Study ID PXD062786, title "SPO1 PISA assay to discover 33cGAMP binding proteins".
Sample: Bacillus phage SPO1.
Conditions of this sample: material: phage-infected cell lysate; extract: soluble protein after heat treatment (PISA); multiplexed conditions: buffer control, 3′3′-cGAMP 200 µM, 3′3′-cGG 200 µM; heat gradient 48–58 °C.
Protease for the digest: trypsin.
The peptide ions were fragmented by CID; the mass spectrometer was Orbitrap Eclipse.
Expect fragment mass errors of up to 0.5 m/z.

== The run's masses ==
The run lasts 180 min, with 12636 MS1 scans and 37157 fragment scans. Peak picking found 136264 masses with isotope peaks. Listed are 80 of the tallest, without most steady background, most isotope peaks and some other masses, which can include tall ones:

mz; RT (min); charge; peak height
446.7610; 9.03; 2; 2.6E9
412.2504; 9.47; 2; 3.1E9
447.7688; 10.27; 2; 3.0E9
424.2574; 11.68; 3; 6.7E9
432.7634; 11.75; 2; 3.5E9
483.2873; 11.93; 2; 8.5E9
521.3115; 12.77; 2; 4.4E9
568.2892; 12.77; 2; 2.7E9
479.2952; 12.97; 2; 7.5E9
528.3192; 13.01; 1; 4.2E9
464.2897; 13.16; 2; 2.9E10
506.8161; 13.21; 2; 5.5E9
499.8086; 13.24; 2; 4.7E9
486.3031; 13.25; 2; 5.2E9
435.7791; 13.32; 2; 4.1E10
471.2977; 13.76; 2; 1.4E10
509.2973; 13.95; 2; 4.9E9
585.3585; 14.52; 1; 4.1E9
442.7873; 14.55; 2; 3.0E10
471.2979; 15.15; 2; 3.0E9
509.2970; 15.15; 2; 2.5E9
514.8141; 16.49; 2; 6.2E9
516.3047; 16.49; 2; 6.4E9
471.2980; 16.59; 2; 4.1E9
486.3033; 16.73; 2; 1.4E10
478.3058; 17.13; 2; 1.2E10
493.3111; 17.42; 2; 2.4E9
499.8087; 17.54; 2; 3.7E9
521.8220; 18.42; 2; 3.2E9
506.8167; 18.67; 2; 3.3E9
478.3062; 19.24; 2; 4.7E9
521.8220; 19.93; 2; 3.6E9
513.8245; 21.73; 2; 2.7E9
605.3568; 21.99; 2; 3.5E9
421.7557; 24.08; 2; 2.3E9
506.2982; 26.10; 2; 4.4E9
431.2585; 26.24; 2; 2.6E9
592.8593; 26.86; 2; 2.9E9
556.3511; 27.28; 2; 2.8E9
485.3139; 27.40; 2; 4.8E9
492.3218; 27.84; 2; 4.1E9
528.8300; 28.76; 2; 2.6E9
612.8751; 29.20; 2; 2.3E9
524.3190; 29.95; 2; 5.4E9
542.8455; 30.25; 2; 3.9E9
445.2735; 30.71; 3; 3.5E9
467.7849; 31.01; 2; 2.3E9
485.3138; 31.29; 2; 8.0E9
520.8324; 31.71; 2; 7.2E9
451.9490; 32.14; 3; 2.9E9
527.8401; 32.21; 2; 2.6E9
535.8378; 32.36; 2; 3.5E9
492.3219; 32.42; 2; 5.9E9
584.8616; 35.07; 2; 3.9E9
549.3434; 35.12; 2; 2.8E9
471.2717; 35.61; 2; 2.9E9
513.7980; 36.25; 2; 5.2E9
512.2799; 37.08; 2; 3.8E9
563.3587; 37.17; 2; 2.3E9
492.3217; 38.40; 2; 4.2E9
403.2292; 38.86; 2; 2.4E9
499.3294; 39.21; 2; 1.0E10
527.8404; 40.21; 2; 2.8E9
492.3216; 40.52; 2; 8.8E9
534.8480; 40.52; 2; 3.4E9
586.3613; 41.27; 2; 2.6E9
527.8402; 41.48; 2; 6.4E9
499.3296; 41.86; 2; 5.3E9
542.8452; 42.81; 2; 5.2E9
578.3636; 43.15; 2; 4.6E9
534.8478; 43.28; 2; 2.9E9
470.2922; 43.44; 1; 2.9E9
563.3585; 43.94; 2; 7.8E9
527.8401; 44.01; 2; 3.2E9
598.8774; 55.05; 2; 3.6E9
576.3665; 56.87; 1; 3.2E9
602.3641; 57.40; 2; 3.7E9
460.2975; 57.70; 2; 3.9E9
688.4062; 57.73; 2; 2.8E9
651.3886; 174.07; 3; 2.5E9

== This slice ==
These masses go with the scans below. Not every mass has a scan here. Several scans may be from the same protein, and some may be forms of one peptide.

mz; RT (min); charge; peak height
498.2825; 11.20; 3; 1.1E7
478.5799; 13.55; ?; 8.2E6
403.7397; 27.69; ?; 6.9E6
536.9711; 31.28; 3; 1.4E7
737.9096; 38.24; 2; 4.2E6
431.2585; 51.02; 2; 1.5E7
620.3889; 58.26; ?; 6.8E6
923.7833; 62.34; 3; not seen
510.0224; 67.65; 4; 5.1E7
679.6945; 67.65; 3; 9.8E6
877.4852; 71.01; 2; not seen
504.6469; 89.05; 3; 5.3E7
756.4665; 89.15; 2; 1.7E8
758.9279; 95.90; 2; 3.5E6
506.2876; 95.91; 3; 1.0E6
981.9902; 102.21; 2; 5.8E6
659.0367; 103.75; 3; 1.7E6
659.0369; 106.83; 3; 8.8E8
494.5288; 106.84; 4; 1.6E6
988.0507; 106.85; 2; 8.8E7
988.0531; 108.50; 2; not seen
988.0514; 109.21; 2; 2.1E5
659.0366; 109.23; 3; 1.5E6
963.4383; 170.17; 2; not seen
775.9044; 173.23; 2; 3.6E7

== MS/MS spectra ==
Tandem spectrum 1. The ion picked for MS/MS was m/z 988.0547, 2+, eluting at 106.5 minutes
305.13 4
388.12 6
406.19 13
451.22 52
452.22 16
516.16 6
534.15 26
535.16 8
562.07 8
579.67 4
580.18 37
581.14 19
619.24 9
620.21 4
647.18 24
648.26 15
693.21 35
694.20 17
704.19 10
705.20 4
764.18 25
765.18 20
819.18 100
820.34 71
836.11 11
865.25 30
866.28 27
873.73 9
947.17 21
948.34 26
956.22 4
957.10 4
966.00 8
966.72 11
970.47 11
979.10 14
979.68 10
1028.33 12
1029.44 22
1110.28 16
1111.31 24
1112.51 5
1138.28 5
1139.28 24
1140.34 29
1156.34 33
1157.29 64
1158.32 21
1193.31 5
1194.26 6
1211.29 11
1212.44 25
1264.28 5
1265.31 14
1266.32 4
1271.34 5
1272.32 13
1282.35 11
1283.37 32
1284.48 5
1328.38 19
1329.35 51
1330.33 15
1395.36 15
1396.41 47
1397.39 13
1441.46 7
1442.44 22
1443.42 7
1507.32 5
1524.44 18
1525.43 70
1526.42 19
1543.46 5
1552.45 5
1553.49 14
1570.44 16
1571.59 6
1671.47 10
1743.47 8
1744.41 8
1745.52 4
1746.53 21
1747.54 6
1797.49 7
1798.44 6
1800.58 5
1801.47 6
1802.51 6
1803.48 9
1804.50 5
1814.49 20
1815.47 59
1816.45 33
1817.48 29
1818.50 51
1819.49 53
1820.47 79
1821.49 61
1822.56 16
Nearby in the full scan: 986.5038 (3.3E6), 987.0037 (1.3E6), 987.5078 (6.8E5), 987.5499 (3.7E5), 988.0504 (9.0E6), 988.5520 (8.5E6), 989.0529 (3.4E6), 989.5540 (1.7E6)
Proposed sequence: (tmtpro)-TQLGDQYTALEK(tmtpro) (very high)
What each peak is:
ion	m/z
b1	406.19
y1	451.22
y1 13C	452.22
b2-H2O	516.16
b2	534.15
b2 13C	535.16
y2-H2O	562.07
y2	580.18
y2 13C	581.14
a3	619.24
b3	647.18
y3	693.21
y3 13C	694.20
b4	704.19
b4 13C	705.20
y4	764.18
b5	819.18
y5	865.25
b6	947.17
prec-H2O++	979.10
y6	1028.33
b7	1110.28
y7-H2O	1138.28
y7	1156.34
b8-H2O	1193.31
b8-NH3	1194.26
b8	1211.29
b9-H2O	1264.28
b9-NH3	1265.31
b9-NH3 13C	1266.32
y8	1271.34
b9	1282.35
y9	1328.38
b10	1395.36
y10	1441.46
b11	1524.44
y11-NH3	1552.45

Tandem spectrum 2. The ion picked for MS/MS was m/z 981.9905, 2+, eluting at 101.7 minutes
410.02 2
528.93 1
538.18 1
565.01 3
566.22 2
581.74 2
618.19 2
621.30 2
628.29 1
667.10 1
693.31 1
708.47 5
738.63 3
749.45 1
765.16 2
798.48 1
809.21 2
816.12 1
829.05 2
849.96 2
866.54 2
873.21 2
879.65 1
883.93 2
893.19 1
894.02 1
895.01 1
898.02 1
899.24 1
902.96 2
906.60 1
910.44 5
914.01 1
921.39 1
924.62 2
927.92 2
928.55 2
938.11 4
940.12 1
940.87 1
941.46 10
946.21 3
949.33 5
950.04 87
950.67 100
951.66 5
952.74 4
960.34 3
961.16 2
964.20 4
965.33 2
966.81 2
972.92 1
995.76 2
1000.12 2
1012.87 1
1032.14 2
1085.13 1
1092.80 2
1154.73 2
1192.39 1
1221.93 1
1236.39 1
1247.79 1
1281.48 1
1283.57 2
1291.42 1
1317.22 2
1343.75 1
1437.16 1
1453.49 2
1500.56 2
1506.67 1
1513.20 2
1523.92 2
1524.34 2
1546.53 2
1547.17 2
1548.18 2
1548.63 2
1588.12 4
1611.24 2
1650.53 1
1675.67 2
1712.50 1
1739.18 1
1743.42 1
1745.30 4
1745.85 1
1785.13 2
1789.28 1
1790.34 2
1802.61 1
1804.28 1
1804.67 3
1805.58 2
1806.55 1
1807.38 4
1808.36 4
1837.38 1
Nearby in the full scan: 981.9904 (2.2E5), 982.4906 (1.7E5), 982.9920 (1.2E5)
Proposed sequence: (tmtpro)-ASGTSM(ox)ITETVFENR (very low)
What each peak is:
ion	m/z
y4	565.01
b4	621.30
b5	708.47
y6	765.16
b7-H2O	950.67
b7-H2O 13C	951.66

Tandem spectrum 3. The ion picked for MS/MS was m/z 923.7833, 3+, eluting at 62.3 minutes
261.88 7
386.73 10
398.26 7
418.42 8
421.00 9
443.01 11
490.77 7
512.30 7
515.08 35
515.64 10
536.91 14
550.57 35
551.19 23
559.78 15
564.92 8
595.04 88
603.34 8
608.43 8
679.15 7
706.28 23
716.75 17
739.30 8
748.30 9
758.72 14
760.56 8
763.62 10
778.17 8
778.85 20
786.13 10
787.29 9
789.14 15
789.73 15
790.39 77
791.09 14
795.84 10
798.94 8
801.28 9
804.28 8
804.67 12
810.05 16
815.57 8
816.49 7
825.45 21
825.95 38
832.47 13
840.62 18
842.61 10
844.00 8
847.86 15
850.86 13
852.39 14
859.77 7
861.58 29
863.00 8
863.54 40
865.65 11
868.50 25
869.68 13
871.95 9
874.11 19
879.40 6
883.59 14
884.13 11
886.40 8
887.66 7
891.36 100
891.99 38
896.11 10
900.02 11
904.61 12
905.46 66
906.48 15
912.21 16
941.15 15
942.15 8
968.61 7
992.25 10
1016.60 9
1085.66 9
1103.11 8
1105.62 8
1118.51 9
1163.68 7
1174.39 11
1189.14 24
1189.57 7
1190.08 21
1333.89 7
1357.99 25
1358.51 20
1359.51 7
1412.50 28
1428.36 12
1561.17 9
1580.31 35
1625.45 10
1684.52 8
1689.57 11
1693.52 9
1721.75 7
Proposed sequence: (tmtpro)-GLNEAGGGSAAPAPAAASQTGESSYSR selected as M+1 (high)
What each peak is:
ion	m/z
y4	512.30
b15++	763.62
b5	789.73
y16++ or b16-H2O++	790.39
y18++	861.58
y8-H2O	868.50
y8-H2O 13C	869.68
b22++	1085.66
b24-H2O++	1163.68
b13	1357.99

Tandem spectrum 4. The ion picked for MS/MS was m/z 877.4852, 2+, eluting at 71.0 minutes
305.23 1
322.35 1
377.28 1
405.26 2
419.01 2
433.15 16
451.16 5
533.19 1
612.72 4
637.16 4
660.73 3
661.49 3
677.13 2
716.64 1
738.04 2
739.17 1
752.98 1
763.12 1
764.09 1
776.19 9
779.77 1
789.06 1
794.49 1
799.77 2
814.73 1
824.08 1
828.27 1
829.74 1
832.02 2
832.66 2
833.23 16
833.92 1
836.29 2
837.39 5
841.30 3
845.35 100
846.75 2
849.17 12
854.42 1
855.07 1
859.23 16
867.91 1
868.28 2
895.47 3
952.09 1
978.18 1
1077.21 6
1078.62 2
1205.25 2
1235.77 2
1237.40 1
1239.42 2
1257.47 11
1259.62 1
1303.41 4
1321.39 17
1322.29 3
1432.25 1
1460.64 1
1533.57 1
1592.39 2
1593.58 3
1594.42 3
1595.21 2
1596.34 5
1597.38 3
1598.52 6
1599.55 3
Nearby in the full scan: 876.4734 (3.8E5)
Proposed sequence: (tmtpro)-QPM(ox)PELTGEK(tmtpro) (high)
What each peak is:
ion	m/z
b1	433.15
y1	451.16
y8++	612.72
y3	637.16
y9++	661.49
b3	677.13
y4	738.04
y4 13C	739.17
y5-H2O	833.23
prec-H2O++	868.28
y7	1077.21
y9	1321.39
y9 13C	1322.29

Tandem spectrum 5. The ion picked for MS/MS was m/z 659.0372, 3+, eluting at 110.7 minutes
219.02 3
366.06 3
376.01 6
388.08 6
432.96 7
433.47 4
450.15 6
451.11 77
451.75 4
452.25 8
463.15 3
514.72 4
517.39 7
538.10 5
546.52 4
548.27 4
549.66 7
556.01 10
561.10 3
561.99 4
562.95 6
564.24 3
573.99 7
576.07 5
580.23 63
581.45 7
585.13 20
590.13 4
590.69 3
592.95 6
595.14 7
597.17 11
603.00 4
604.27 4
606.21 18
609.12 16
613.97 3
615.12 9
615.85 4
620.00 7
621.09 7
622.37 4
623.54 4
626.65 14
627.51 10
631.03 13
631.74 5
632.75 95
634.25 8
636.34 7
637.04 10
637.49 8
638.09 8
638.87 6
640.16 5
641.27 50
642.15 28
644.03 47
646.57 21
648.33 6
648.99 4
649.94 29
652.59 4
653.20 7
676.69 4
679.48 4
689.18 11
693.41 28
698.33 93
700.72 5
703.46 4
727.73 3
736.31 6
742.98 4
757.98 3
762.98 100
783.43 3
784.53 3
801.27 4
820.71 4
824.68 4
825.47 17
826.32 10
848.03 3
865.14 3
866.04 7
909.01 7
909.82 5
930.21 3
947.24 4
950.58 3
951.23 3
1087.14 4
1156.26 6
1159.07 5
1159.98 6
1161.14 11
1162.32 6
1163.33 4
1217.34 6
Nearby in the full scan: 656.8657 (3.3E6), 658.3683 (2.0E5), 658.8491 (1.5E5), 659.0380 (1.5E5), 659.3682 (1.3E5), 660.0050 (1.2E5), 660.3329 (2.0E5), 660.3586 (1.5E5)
The same neutral mass as scan 1, at another charge, but 4 min later. Shared peaks include that scan's y1, y2 and y3.
Proposed sequence: (tmtpro)-TQLGDQYTALEK(tmtpro) (very high)
What each peak is:
ion	m/z
y1	451.11
y6++	514.72
b7++	556.01
y2	580.23
b8-H2O++	597.17
b8++	606.21
b9-H2O++	632.75
b10-H2O++	689.18
y3	693.41
b10++	698.33
b11++	762.98

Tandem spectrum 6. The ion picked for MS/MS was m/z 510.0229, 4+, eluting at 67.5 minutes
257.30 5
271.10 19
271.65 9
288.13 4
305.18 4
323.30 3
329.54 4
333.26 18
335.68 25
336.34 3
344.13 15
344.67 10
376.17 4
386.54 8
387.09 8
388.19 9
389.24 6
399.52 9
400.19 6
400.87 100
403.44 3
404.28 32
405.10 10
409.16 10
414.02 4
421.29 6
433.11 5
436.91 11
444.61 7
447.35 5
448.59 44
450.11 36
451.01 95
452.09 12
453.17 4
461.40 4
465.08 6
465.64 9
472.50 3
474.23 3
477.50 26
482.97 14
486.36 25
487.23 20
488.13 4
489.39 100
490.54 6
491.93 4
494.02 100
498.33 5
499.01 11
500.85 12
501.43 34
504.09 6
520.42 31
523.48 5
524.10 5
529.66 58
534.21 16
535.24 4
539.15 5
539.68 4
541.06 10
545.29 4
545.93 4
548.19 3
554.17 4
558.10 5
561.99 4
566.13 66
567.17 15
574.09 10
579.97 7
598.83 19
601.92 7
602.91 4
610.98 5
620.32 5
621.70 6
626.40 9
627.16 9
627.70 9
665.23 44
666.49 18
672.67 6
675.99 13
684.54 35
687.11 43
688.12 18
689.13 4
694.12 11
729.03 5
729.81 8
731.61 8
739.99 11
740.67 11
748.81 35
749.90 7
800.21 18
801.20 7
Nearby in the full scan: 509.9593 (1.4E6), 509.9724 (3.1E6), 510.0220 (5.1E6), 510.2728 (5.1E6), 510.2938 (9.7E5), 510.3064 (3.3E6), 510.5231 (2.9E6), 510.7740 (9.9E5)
Proposed sequence: (tmtpro)-VHEFLHEM(ox)NEK(tmtpro) (very high)
What each peak is:
ion	m/z
b3++	335.68
b1	404.28
b1 13C	405.10
b8+++	448.59
b10+++	529.66
b6++	534.21
b7++	598.83
y8++	684.54
y9++	748.81

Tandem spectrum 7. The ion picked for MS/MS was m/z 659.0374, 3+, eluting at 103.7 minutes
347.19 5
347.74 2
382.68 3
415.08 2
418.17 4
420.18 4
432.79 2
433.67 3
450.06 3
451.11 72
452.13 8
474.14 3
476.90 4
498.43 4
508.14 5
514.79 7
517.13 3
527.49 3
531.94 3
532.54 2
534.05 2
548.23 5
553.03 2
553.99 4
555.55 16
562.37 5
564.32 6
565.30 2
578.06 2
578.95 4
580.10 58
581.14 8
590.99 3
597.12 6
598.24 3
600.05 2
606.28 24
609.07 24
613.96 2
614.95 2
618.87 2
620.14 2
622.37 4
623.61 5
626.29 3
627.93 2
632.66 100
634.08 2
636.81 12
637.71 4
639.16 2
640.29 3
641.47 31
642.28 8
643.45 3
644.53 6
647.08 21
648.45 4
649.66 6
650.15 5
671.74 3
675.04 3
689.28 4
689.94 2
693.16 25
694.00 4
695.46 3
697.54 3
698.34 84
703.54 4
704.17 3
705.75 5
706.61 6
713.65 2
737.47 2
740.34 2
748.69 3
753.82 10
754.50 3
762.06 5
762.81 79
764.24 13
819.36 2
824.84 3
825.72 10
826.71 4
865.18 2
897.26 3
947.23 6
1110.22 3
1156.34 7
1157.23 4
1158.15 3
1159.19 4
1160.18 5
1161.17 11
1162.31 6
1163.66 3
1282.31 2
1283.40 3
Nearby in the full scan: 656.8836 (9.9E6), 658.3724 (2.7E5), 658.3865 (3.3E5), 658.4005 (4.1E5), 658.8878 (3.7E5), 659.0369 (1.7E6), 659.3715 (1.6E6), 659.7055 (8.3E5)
Same precursor as scan 5, but 7 min earlier. Recurring here: scan 5's b7++, b8++, b10++, b11++, y1, y2 and y3.
Proposed sequence: (tmtpro)-TQLGDQYTALEK(tmtpro) (very high)
What each peak is:
ion	m/z
y1	451.11
y1 13C	452.13
b2	534.05
b7++	555.55
y2	580.10
y2 13C	581.14
b8++	606.28
b9-H2O++	632.66
b9++	641.47
b3	647.08
y3	693.16
y3 13C	694.00
b10++	698.34
b4	704.17
b11-H2O++	753.82
b11++	762.81
y4	764.24
b6	947.23
y7	1156.34
y7 13C	1157.23
b9	1282.31

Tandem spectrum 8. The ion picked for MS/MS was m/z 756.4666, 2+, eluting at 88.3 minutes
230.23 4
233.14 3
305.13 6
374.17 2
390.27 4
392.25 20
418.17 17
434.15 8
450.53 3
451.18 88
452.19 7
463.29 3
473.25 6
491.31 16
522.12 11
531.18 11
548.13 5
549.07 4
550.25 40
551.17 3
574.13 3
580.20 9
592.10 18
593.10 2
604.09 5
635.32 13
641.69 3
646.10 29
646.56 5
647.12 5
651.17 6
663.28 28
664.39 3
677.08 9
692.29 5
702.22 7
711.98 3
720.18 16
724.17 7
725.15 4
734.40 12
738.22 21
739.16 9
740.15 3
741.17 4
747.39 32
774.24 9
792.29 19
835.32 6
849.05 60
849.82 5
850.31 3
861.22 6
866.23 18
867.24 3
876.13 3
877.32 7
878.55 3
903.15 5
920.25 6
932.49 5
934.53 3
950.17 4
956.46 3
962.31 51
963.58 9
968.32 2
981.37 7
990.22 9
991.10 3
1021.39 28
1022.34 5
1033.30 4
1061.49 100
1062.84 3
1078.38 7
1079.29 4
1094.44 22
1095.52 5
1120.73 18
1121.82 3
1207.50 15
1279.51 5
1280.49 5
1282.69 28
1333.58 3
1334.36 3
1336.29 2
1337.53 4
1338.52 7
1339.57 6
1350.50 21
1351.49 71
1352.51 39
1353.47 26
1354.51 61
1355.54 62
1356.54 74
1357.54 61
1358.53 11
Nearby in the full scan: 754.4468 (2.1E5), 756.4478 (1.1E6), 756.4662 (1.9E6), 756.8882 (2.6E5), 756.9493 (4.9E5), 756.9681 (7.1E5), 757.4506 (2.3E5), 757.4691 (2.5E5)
Proposed sequence: (tmtpro)-SVTQEIVK(tmtpro) (very high)
What each peak is:
ion	m/z
b1	392.25
y1-NH3	434.15
y1	451.18
y1 13C	452.19
a2	463.29
b2-H2O	473.25
b2	491.31
y2	550.25
y2 13C	551.17
b3-H2O	574.13
b3	592.10
b3 13C	593.10
y3	663.28
y3 13C	664.39
a4	692.29
b4-H2O	702.22
b4	720.18
prec-H2O++	747.39
y4-H2O	774.24
y4	792.29
b5	849.05
y5	920.25
b6	962.31
y6	1021.39
y6 13C	1022.34
b7	1061.49
y7	1120.73
y7 13C	1121.82

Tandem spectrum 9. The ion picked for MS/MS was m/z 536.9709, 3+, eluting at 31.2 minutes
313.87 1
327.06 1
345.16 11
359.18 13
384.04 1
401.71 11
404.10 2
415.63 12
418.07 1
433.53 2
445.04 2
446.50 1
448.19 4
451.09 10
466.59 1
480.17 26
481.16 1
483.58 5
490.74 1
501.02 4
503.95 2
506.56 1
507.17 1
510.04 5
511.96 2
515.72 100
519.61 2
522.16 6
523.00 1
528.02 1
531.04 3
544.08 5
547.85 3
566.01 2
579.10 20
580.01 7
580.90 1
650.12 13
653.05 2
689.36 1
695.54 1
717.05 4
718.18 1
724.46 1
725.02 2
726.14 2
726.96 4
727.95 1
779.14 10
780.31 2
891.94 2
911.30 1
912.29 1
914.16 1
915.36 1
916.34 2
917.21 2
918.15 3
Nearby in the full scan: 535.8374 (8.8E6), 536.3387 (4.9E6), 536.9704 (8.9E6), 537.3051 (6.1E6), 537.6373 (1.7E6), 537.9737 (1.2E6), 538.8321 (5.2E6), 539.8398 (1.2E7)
Proposed sequence: (tmtpro)-AM(ox)GHIEAGAK(tmtpro) (high)
What each peak is:
ion	m/z
b4++	359.18
b5++	415.63
y1	451.09
b6++	480.17
b7++	515.72
y2	522.16
y3	579.10
y4	650.12
b4	717.05
b4 13C	718.18
y5	779.14
y5 13C	780.31

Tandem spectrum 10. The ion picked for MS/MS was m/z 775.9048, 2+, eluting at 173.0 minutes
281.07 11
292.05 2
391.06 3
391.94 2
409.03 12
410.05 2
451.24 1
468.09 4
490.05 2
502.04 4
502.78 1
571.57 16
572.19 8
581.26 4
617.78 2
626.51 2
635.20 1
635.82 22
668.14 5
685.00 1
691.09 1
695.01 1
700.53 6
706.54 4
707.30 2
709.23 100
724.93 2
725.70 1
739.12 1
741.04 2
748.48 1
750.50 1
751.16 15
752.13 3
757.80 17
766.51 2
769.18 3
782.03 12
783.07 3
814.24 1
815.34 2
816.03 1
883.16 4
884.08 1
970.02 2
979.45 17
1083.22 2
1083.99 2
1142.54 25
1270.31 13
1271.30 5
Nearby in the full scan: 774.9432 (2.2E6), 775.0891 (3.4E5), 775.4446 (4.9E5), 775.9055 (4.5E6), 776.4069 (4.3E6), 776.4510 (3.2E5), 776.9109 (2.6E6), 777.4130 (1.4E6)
Proposed sequence: (tmtpro)-YLSTPLYQFD (very high)
What each peak is:
ion	m/z
y2	281.07
y3-H2O	391.06
y3	409.03
y3 13C	410.05
b1	468.09
y4	572.19
b2	581.26
b4-H2O	751.16
b4-H2O 13C	752.13
b4	769.18
y6	782.03
y6 13C	783.07
y7	883.16
y7 13C	884.08
b6	979.45
y9	1083.22
b7	1142.54
b8	1270.31
b8 13C	1271.30

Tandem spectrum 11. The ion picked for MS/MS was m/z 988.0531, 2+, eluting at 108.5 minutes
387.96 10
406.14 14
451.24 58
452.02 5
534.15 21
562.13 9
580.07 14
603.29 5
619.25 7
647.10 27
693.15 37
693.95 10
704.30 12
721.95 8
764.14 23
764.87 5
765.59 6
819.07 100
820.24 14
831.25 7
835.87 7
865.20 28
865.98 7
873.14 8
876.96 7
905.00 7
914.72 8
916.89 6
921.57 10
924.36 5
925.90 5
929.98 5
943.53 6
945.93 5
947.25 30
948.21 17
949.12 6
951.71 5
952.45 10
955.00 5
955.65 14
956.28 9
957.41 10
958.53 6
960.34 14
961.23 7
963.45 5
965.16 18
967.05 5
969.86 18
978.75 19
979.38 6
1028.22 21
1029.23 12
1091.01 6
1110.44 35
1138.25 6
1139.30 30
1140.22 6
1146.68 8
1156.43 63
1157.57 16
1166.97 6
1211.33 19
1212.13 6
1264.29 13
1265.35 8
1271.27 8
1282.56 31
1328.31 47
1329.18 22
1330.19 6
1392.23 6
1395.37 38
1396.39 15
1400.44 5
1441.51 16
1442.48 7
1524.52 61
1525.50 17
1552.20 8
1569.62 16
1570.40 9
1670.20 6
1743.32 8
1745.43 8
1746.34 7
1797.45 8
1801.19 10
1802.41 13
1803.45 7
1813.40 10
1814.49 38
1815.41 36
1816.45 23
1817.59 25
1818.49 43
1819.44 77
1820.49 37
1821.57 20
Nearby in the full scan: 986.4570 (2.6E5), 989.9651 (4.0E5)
Same neutral mass as scan 7, at another charge, but 5 min later. Recurring here: that scan's b4, b6, b9, y1, y2, y3, y4 and y7.
Proposed sequence: (tmtpro)-TQLGDQYTALEK(tmtpro) (very high)
What each peak is:
ion	m/z
b1	406.14
y1	451.24
b2	534.15
y2-H2O	562.13
y2	580.07
a3	619.25
b3	647.10
y3	693.15
b4	704.30
y4	764.14
b5	819.07
b5 13C	820.24
y5	865.20
b6	947.25
b6 13C	948.21
prec-H2O++	978.75
y6	1028.22
y6 13C	1029.23
b7	1110.44
y7-H2O	1138.25
y7-NH3	1139.30
y7-NH3 13C	1140.22
y7	1156.43
y7 13C	1157.57
b8	1211.33
b8 13C	1212.13
b9-H2O	1264.29
y8	1271.27
b9	1282.56
y9	1328.31
y9 13C	1329.18
b10	1395.37
b10 13C	1396.39
y10	1441.51
y10 13C	1442.48
b11	1524.52
b11 13C	1525.50
y11	1569.62

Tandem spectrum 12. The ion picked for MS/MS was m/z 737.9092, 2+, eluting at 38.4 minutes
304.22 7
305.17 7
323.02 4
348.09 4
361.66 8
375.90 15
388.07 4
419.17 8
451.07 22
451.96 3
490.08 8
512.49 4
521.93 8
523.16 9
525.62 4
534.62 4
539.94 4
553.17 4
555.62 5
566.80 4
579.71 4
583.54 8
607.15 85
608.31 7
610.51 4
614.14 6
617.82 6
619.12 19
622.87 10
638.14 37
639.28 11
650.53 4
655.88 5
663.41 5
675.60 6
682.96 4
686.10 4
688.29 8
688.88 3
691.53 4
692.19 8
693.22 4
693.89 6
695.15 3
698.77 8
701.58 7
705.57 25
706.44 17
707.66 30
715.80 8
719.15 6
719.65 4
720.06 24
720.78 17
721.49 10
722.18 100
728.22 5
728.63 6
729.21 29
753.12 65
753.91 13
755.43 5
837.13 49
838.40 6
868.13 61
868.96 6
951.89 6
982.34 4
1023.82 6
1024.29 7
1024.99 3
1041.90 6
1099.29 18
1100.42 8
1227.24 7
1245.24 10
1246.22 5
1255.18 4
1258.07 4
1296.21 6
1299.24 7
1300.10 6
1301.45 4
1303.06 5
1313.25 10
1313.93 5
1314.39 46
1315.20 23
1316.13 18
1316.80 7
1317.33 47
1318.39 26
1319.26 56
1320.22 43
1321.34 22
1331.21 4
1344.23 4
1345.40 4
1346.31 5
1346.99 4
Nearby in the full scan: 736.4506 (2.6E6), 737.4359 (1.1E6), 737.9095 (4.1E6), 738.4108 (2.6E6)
Proposed sequence: (tmtpro)-AFDDDRK(tmtpro) (very high)
What each peak is:
ion	m/z
a1	348.09
b1	375.90
y4++	419.17
y1	451.07
y1 13C	451.96
b2	523.16
y2	607.15
y2 13C	608.31
b3	638.14
b3 13C	639.28
y3	722.18
b4	753.12
y4	837.13
b5	868.13
b5 13C	868.96
b6	1024.29
y6	1099.29
y6 13C	1100.42

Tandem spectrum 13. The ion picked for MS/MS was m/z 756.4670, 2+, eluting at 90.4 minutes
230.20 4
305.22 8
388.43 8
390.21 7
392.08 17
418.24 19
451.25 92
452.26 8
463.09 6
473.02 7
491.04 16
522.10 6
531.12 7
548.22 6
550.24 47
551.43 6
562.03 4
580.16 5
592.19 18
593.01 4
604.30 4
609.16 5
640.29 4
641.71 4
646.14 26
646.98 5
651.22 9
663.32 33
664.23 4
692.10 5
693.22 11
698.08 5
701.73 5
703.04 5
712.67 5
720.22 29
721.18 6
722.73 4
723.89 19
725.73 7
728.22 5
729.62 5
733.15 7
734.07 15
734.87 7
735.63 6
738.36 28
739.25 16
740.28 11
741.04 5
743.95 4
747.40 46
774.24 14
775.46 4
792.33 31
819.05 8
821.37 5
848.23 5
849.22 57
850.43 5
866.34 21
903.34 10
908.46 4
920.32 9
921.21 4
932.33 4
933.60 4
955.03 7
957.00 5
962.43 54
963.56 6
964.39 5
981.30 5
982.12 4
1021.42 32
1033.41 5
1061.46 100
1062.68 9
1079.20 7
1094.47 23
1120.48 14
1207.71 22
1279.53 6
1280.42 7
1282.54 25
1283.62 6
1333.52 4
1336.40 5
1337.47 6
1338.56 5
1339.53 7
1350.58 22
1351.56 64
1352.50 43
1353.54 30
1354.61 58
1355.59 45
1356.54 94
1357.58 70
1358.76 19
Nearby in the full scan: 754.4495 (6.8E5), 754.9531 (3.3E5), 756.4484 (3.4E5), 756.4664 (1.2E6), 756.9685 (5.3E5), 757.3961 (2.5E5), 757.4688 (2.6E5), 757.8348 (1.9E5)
Same precursor as scan 8, but 2 min later. Recurring here: scan 8's b7, y1, y2, y3, y4, y5, y6 and y7.
Proposed sequence: (tmtpro)-SVTQEIVK(tmtpro) (very high)
What each peak is:
ion	m/z
b1	392.08
y1	451.25
y1 13C	452.26
a2	463.09
b2	491.04
y2	550.24
y2 13C	551.43
b3	592.19
b3 13C	593.01
y3	663.32
y3 13C	664.23
b4	720.22
b4 13C	721.18
prec-H2O++	747.40
y4	792.33
a5	821.37
b5	849.22
y5-NH3	903.34
y5	920.32
y5 13C	921.21
b6	962.43
b6 13C	963.56
y6	1021.42
b7	1061.46
y7	1120.48

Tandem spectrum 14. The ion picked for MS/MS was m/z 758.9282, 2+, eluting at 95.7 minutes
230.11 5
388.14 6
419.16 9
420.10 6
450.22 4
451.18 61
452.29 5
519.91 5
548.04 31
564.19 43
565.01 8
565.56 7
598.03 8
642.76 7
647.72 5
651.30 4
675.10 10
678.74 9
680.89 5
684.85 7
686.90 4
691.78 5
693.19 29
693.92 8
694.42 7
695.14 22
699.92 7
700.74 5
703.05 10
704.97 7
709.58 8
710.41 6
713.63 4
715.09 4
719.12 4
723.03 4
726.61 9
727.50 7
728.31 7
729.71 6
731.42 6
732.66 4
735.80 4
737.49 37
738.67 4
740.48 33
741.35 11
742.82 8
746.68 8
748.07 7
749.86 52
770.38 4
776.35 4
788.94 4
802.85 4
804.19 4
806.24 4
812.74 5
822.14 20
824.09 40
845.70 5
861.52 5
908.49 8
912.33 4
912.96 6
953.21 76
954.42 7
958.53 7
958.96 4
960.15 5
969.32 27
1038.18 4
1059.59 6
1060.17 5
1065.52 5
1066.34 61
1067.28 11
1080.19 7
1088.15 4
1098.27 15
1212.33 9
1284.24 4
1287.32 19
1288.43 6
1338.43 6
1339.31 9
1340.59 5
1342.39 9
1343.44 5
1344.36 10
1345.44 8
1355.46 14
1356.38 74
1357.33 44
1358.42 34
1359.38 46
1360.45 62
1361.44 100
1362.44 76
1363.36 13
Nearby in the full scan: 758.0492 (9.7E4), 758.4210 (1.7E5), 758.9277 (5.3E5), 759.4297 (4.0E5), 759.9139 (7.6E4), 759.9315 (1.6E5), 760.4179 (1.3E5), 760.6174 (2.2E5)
Proposed sequence: (tmtpro)-NEFEEIK(tmtpro) (very high)
What each peak is:
ion	m/z
b1	419.16
y1	451.18
y1 13C	452.29
b2	548.04
y2	564.19
y2 13C	565.01
y3	693.19
b3	695.14
prec-H2O++	749.86
y4-H2O	804.19
b4-H2O	806.24
y4	822.14
b4	824.09
b5	953.21
y5	969.32
b6	1066.34
b6 13C	1067.28
y6	1098.27

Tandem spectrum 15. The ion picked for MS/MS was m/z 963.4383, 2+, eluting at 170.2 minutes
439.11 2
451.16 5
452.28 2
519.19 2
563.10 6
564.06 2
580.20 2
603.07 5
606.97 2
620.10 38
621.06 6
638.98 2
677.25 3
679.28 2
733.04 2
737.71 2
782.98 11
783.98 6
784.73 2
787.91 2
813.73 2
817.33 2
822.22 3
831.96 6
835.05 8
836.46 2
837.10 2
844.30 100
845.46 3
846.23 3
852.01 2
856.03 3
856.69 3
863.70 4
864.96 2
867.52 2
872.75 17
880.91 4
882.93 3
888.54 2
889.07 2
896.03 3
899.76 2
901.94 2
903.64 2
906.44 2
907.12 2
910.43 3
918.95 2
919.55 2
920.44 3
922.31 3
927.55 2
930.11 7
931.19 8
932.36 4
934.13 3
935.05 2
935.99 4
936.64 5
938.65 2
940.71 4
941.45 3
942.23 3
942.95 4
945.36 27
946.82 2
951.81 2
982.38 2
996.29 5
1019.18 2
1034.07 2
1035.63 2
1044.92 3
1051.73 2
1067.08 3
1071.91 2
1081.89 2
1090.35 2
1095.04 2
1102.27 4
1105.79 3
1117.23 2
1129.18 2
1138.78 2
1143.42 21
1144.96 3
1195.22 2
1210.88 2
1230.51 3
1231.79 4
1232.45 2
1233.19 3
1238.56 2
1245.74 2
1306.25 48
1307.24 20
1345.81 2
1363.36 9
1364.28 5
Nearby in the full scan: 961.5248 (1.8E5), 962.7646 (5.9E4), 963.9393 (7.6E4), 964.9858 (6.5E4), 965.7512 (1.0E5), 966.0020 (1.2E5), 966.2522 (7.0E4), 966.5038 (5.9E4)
Proposed sequence: (tmtpro)-M(ox)NWEDFYGPNLGY (low)
What each peak is:
ion	m/z
y5	563.10
y5 13C	564.06
y6-NH3	603.07
y6	620.10
y6 13C	621.06
y7	782.98
y7 13C	783.98
b5	996.29
b6	1143.42
b7	1306.25
b7 13C	1307.24
b8	1363.36
b8 13C	1364.28

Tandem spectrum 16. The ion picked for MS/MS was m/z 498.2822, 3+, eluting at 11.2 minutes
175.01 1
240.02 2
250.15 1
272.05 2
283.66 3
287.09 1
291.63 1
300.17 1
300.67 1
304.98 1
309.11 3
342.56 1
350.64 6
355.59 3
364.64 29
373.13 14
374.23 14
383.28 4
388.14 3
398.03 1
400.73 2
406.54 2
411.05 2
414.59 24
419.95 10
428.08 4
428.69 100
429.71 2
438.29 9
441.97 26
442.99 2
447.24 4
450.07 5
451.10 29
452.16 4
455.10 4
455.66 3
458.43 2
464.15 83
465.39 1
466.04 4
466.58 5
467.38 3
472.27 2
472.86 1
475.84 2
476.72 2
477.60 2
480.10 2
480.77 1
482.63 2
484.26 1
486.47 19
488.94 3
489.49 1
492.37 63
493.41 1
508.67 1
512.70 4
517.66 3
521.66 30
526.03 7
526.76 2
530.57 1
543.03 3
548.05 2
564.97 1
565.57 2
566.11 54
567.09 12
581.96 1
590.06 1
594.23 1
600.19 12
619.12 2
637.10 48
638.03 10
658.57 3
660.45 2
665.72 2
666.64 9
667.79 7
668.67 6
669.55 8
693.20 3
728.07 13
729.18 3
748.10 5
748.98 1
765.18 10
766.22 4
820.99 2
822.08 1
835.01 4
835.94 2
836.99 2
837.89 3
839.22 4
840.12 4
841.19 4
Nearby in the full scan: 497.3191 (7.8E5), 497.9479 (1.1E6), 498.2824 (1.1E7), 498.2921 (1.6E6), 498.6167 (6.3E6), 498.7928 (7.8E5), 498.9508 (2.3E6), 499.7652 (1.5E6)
Proposed sequence: (tmtpro)-HTGQQADK(tmtpro) (very high)
What each peak is:
ion	m/z
b4++	364.64
y4-H2O++	374.23
b5-NH3++ or b5-H2O++	419.95
b5++	428.69
y5-H2O++	438.29
b1	441.97
b1 13C	442.99
y1	451.10
y1 13C	452.16
b6++	464.15
prec-H2O+++	492.37
b7++	521.66
b2	543.03
y2	566.11
y2 13C	567.09
b3	600.19
y3	637.10
y3 13C	638.03
b4	728.07
b4 13C	729.18
y4	765.18
y4 13C	766.22

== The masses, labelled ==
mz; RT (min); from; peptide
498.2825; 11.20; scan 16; (tmtpro)-HTGQQADK(tmtpro)
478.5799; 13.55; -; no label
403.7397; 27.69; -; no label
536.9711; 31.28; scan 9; (tmtpro)-AM(ox)GHIEAGAK(tmtpro)
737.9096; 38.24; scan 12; (tmtpro)-AFDDDRK(tmtpro)
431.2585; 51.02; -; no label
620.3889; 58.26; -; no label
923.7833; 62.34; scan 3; (tmtpro)-GLNEAGGGSAAPAPAAASQTGESSYSR selected as M+1
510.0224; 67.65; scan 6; (tmtpro)-VHEFLHEM(ox)NEK(tmtpro)
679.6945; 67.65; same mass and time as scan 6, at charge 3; (tmtpro)-VHEFLHEM(ox)NEK(tmtpro)
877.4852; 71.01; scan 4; (tmtpro)-QPM(ox)PELTGEK(tmtpro)
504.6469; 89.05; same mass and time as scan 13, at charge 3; (tmtpro)-SVTQEIVK(tmtpro)
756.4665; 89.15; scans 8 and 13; (tmtpro)-SVTQEIVK(tmtpro)
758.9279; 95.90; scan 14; (tmtpro)-NEFEEIK(tmtpro)
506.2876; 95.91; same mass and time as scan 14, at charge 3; (tmtpro)-NEFEEIK(tmtpro)
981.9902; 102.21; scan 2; (tmtpro)-ASGTSM(ox)ITETVFENR (only a guess)
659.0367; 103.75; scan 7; (tmtpro)-TQLGDQYTALEK(tmtpro)
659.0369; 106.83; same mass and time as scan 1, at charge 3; (tmtpro)-TQLGDQYTALEK(tmtpro)
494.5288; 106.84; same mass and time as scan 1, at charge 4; (tmtpro)-TQLGDQYTALEK(tmtpro)
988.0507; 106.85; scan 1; (tmtpro)-TQLGDQYTALEK(tmtpro)
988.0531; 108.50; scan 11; (tmtpro)-TQLGDQYTALEK(tmtpro)
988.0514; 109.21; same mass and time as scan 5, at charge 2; (tmtpro)-TQLGDQYTALEK(tmtpro)
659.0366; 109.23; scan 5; (tmtpro)-TQLGDQYTALEK(tmtpro)
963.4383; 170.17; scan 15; (tmtpro)-M(ox)NWEDFYGPNLGY (only a guess)
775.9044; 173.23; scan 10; (tmtpro)-YLSTPLYQFD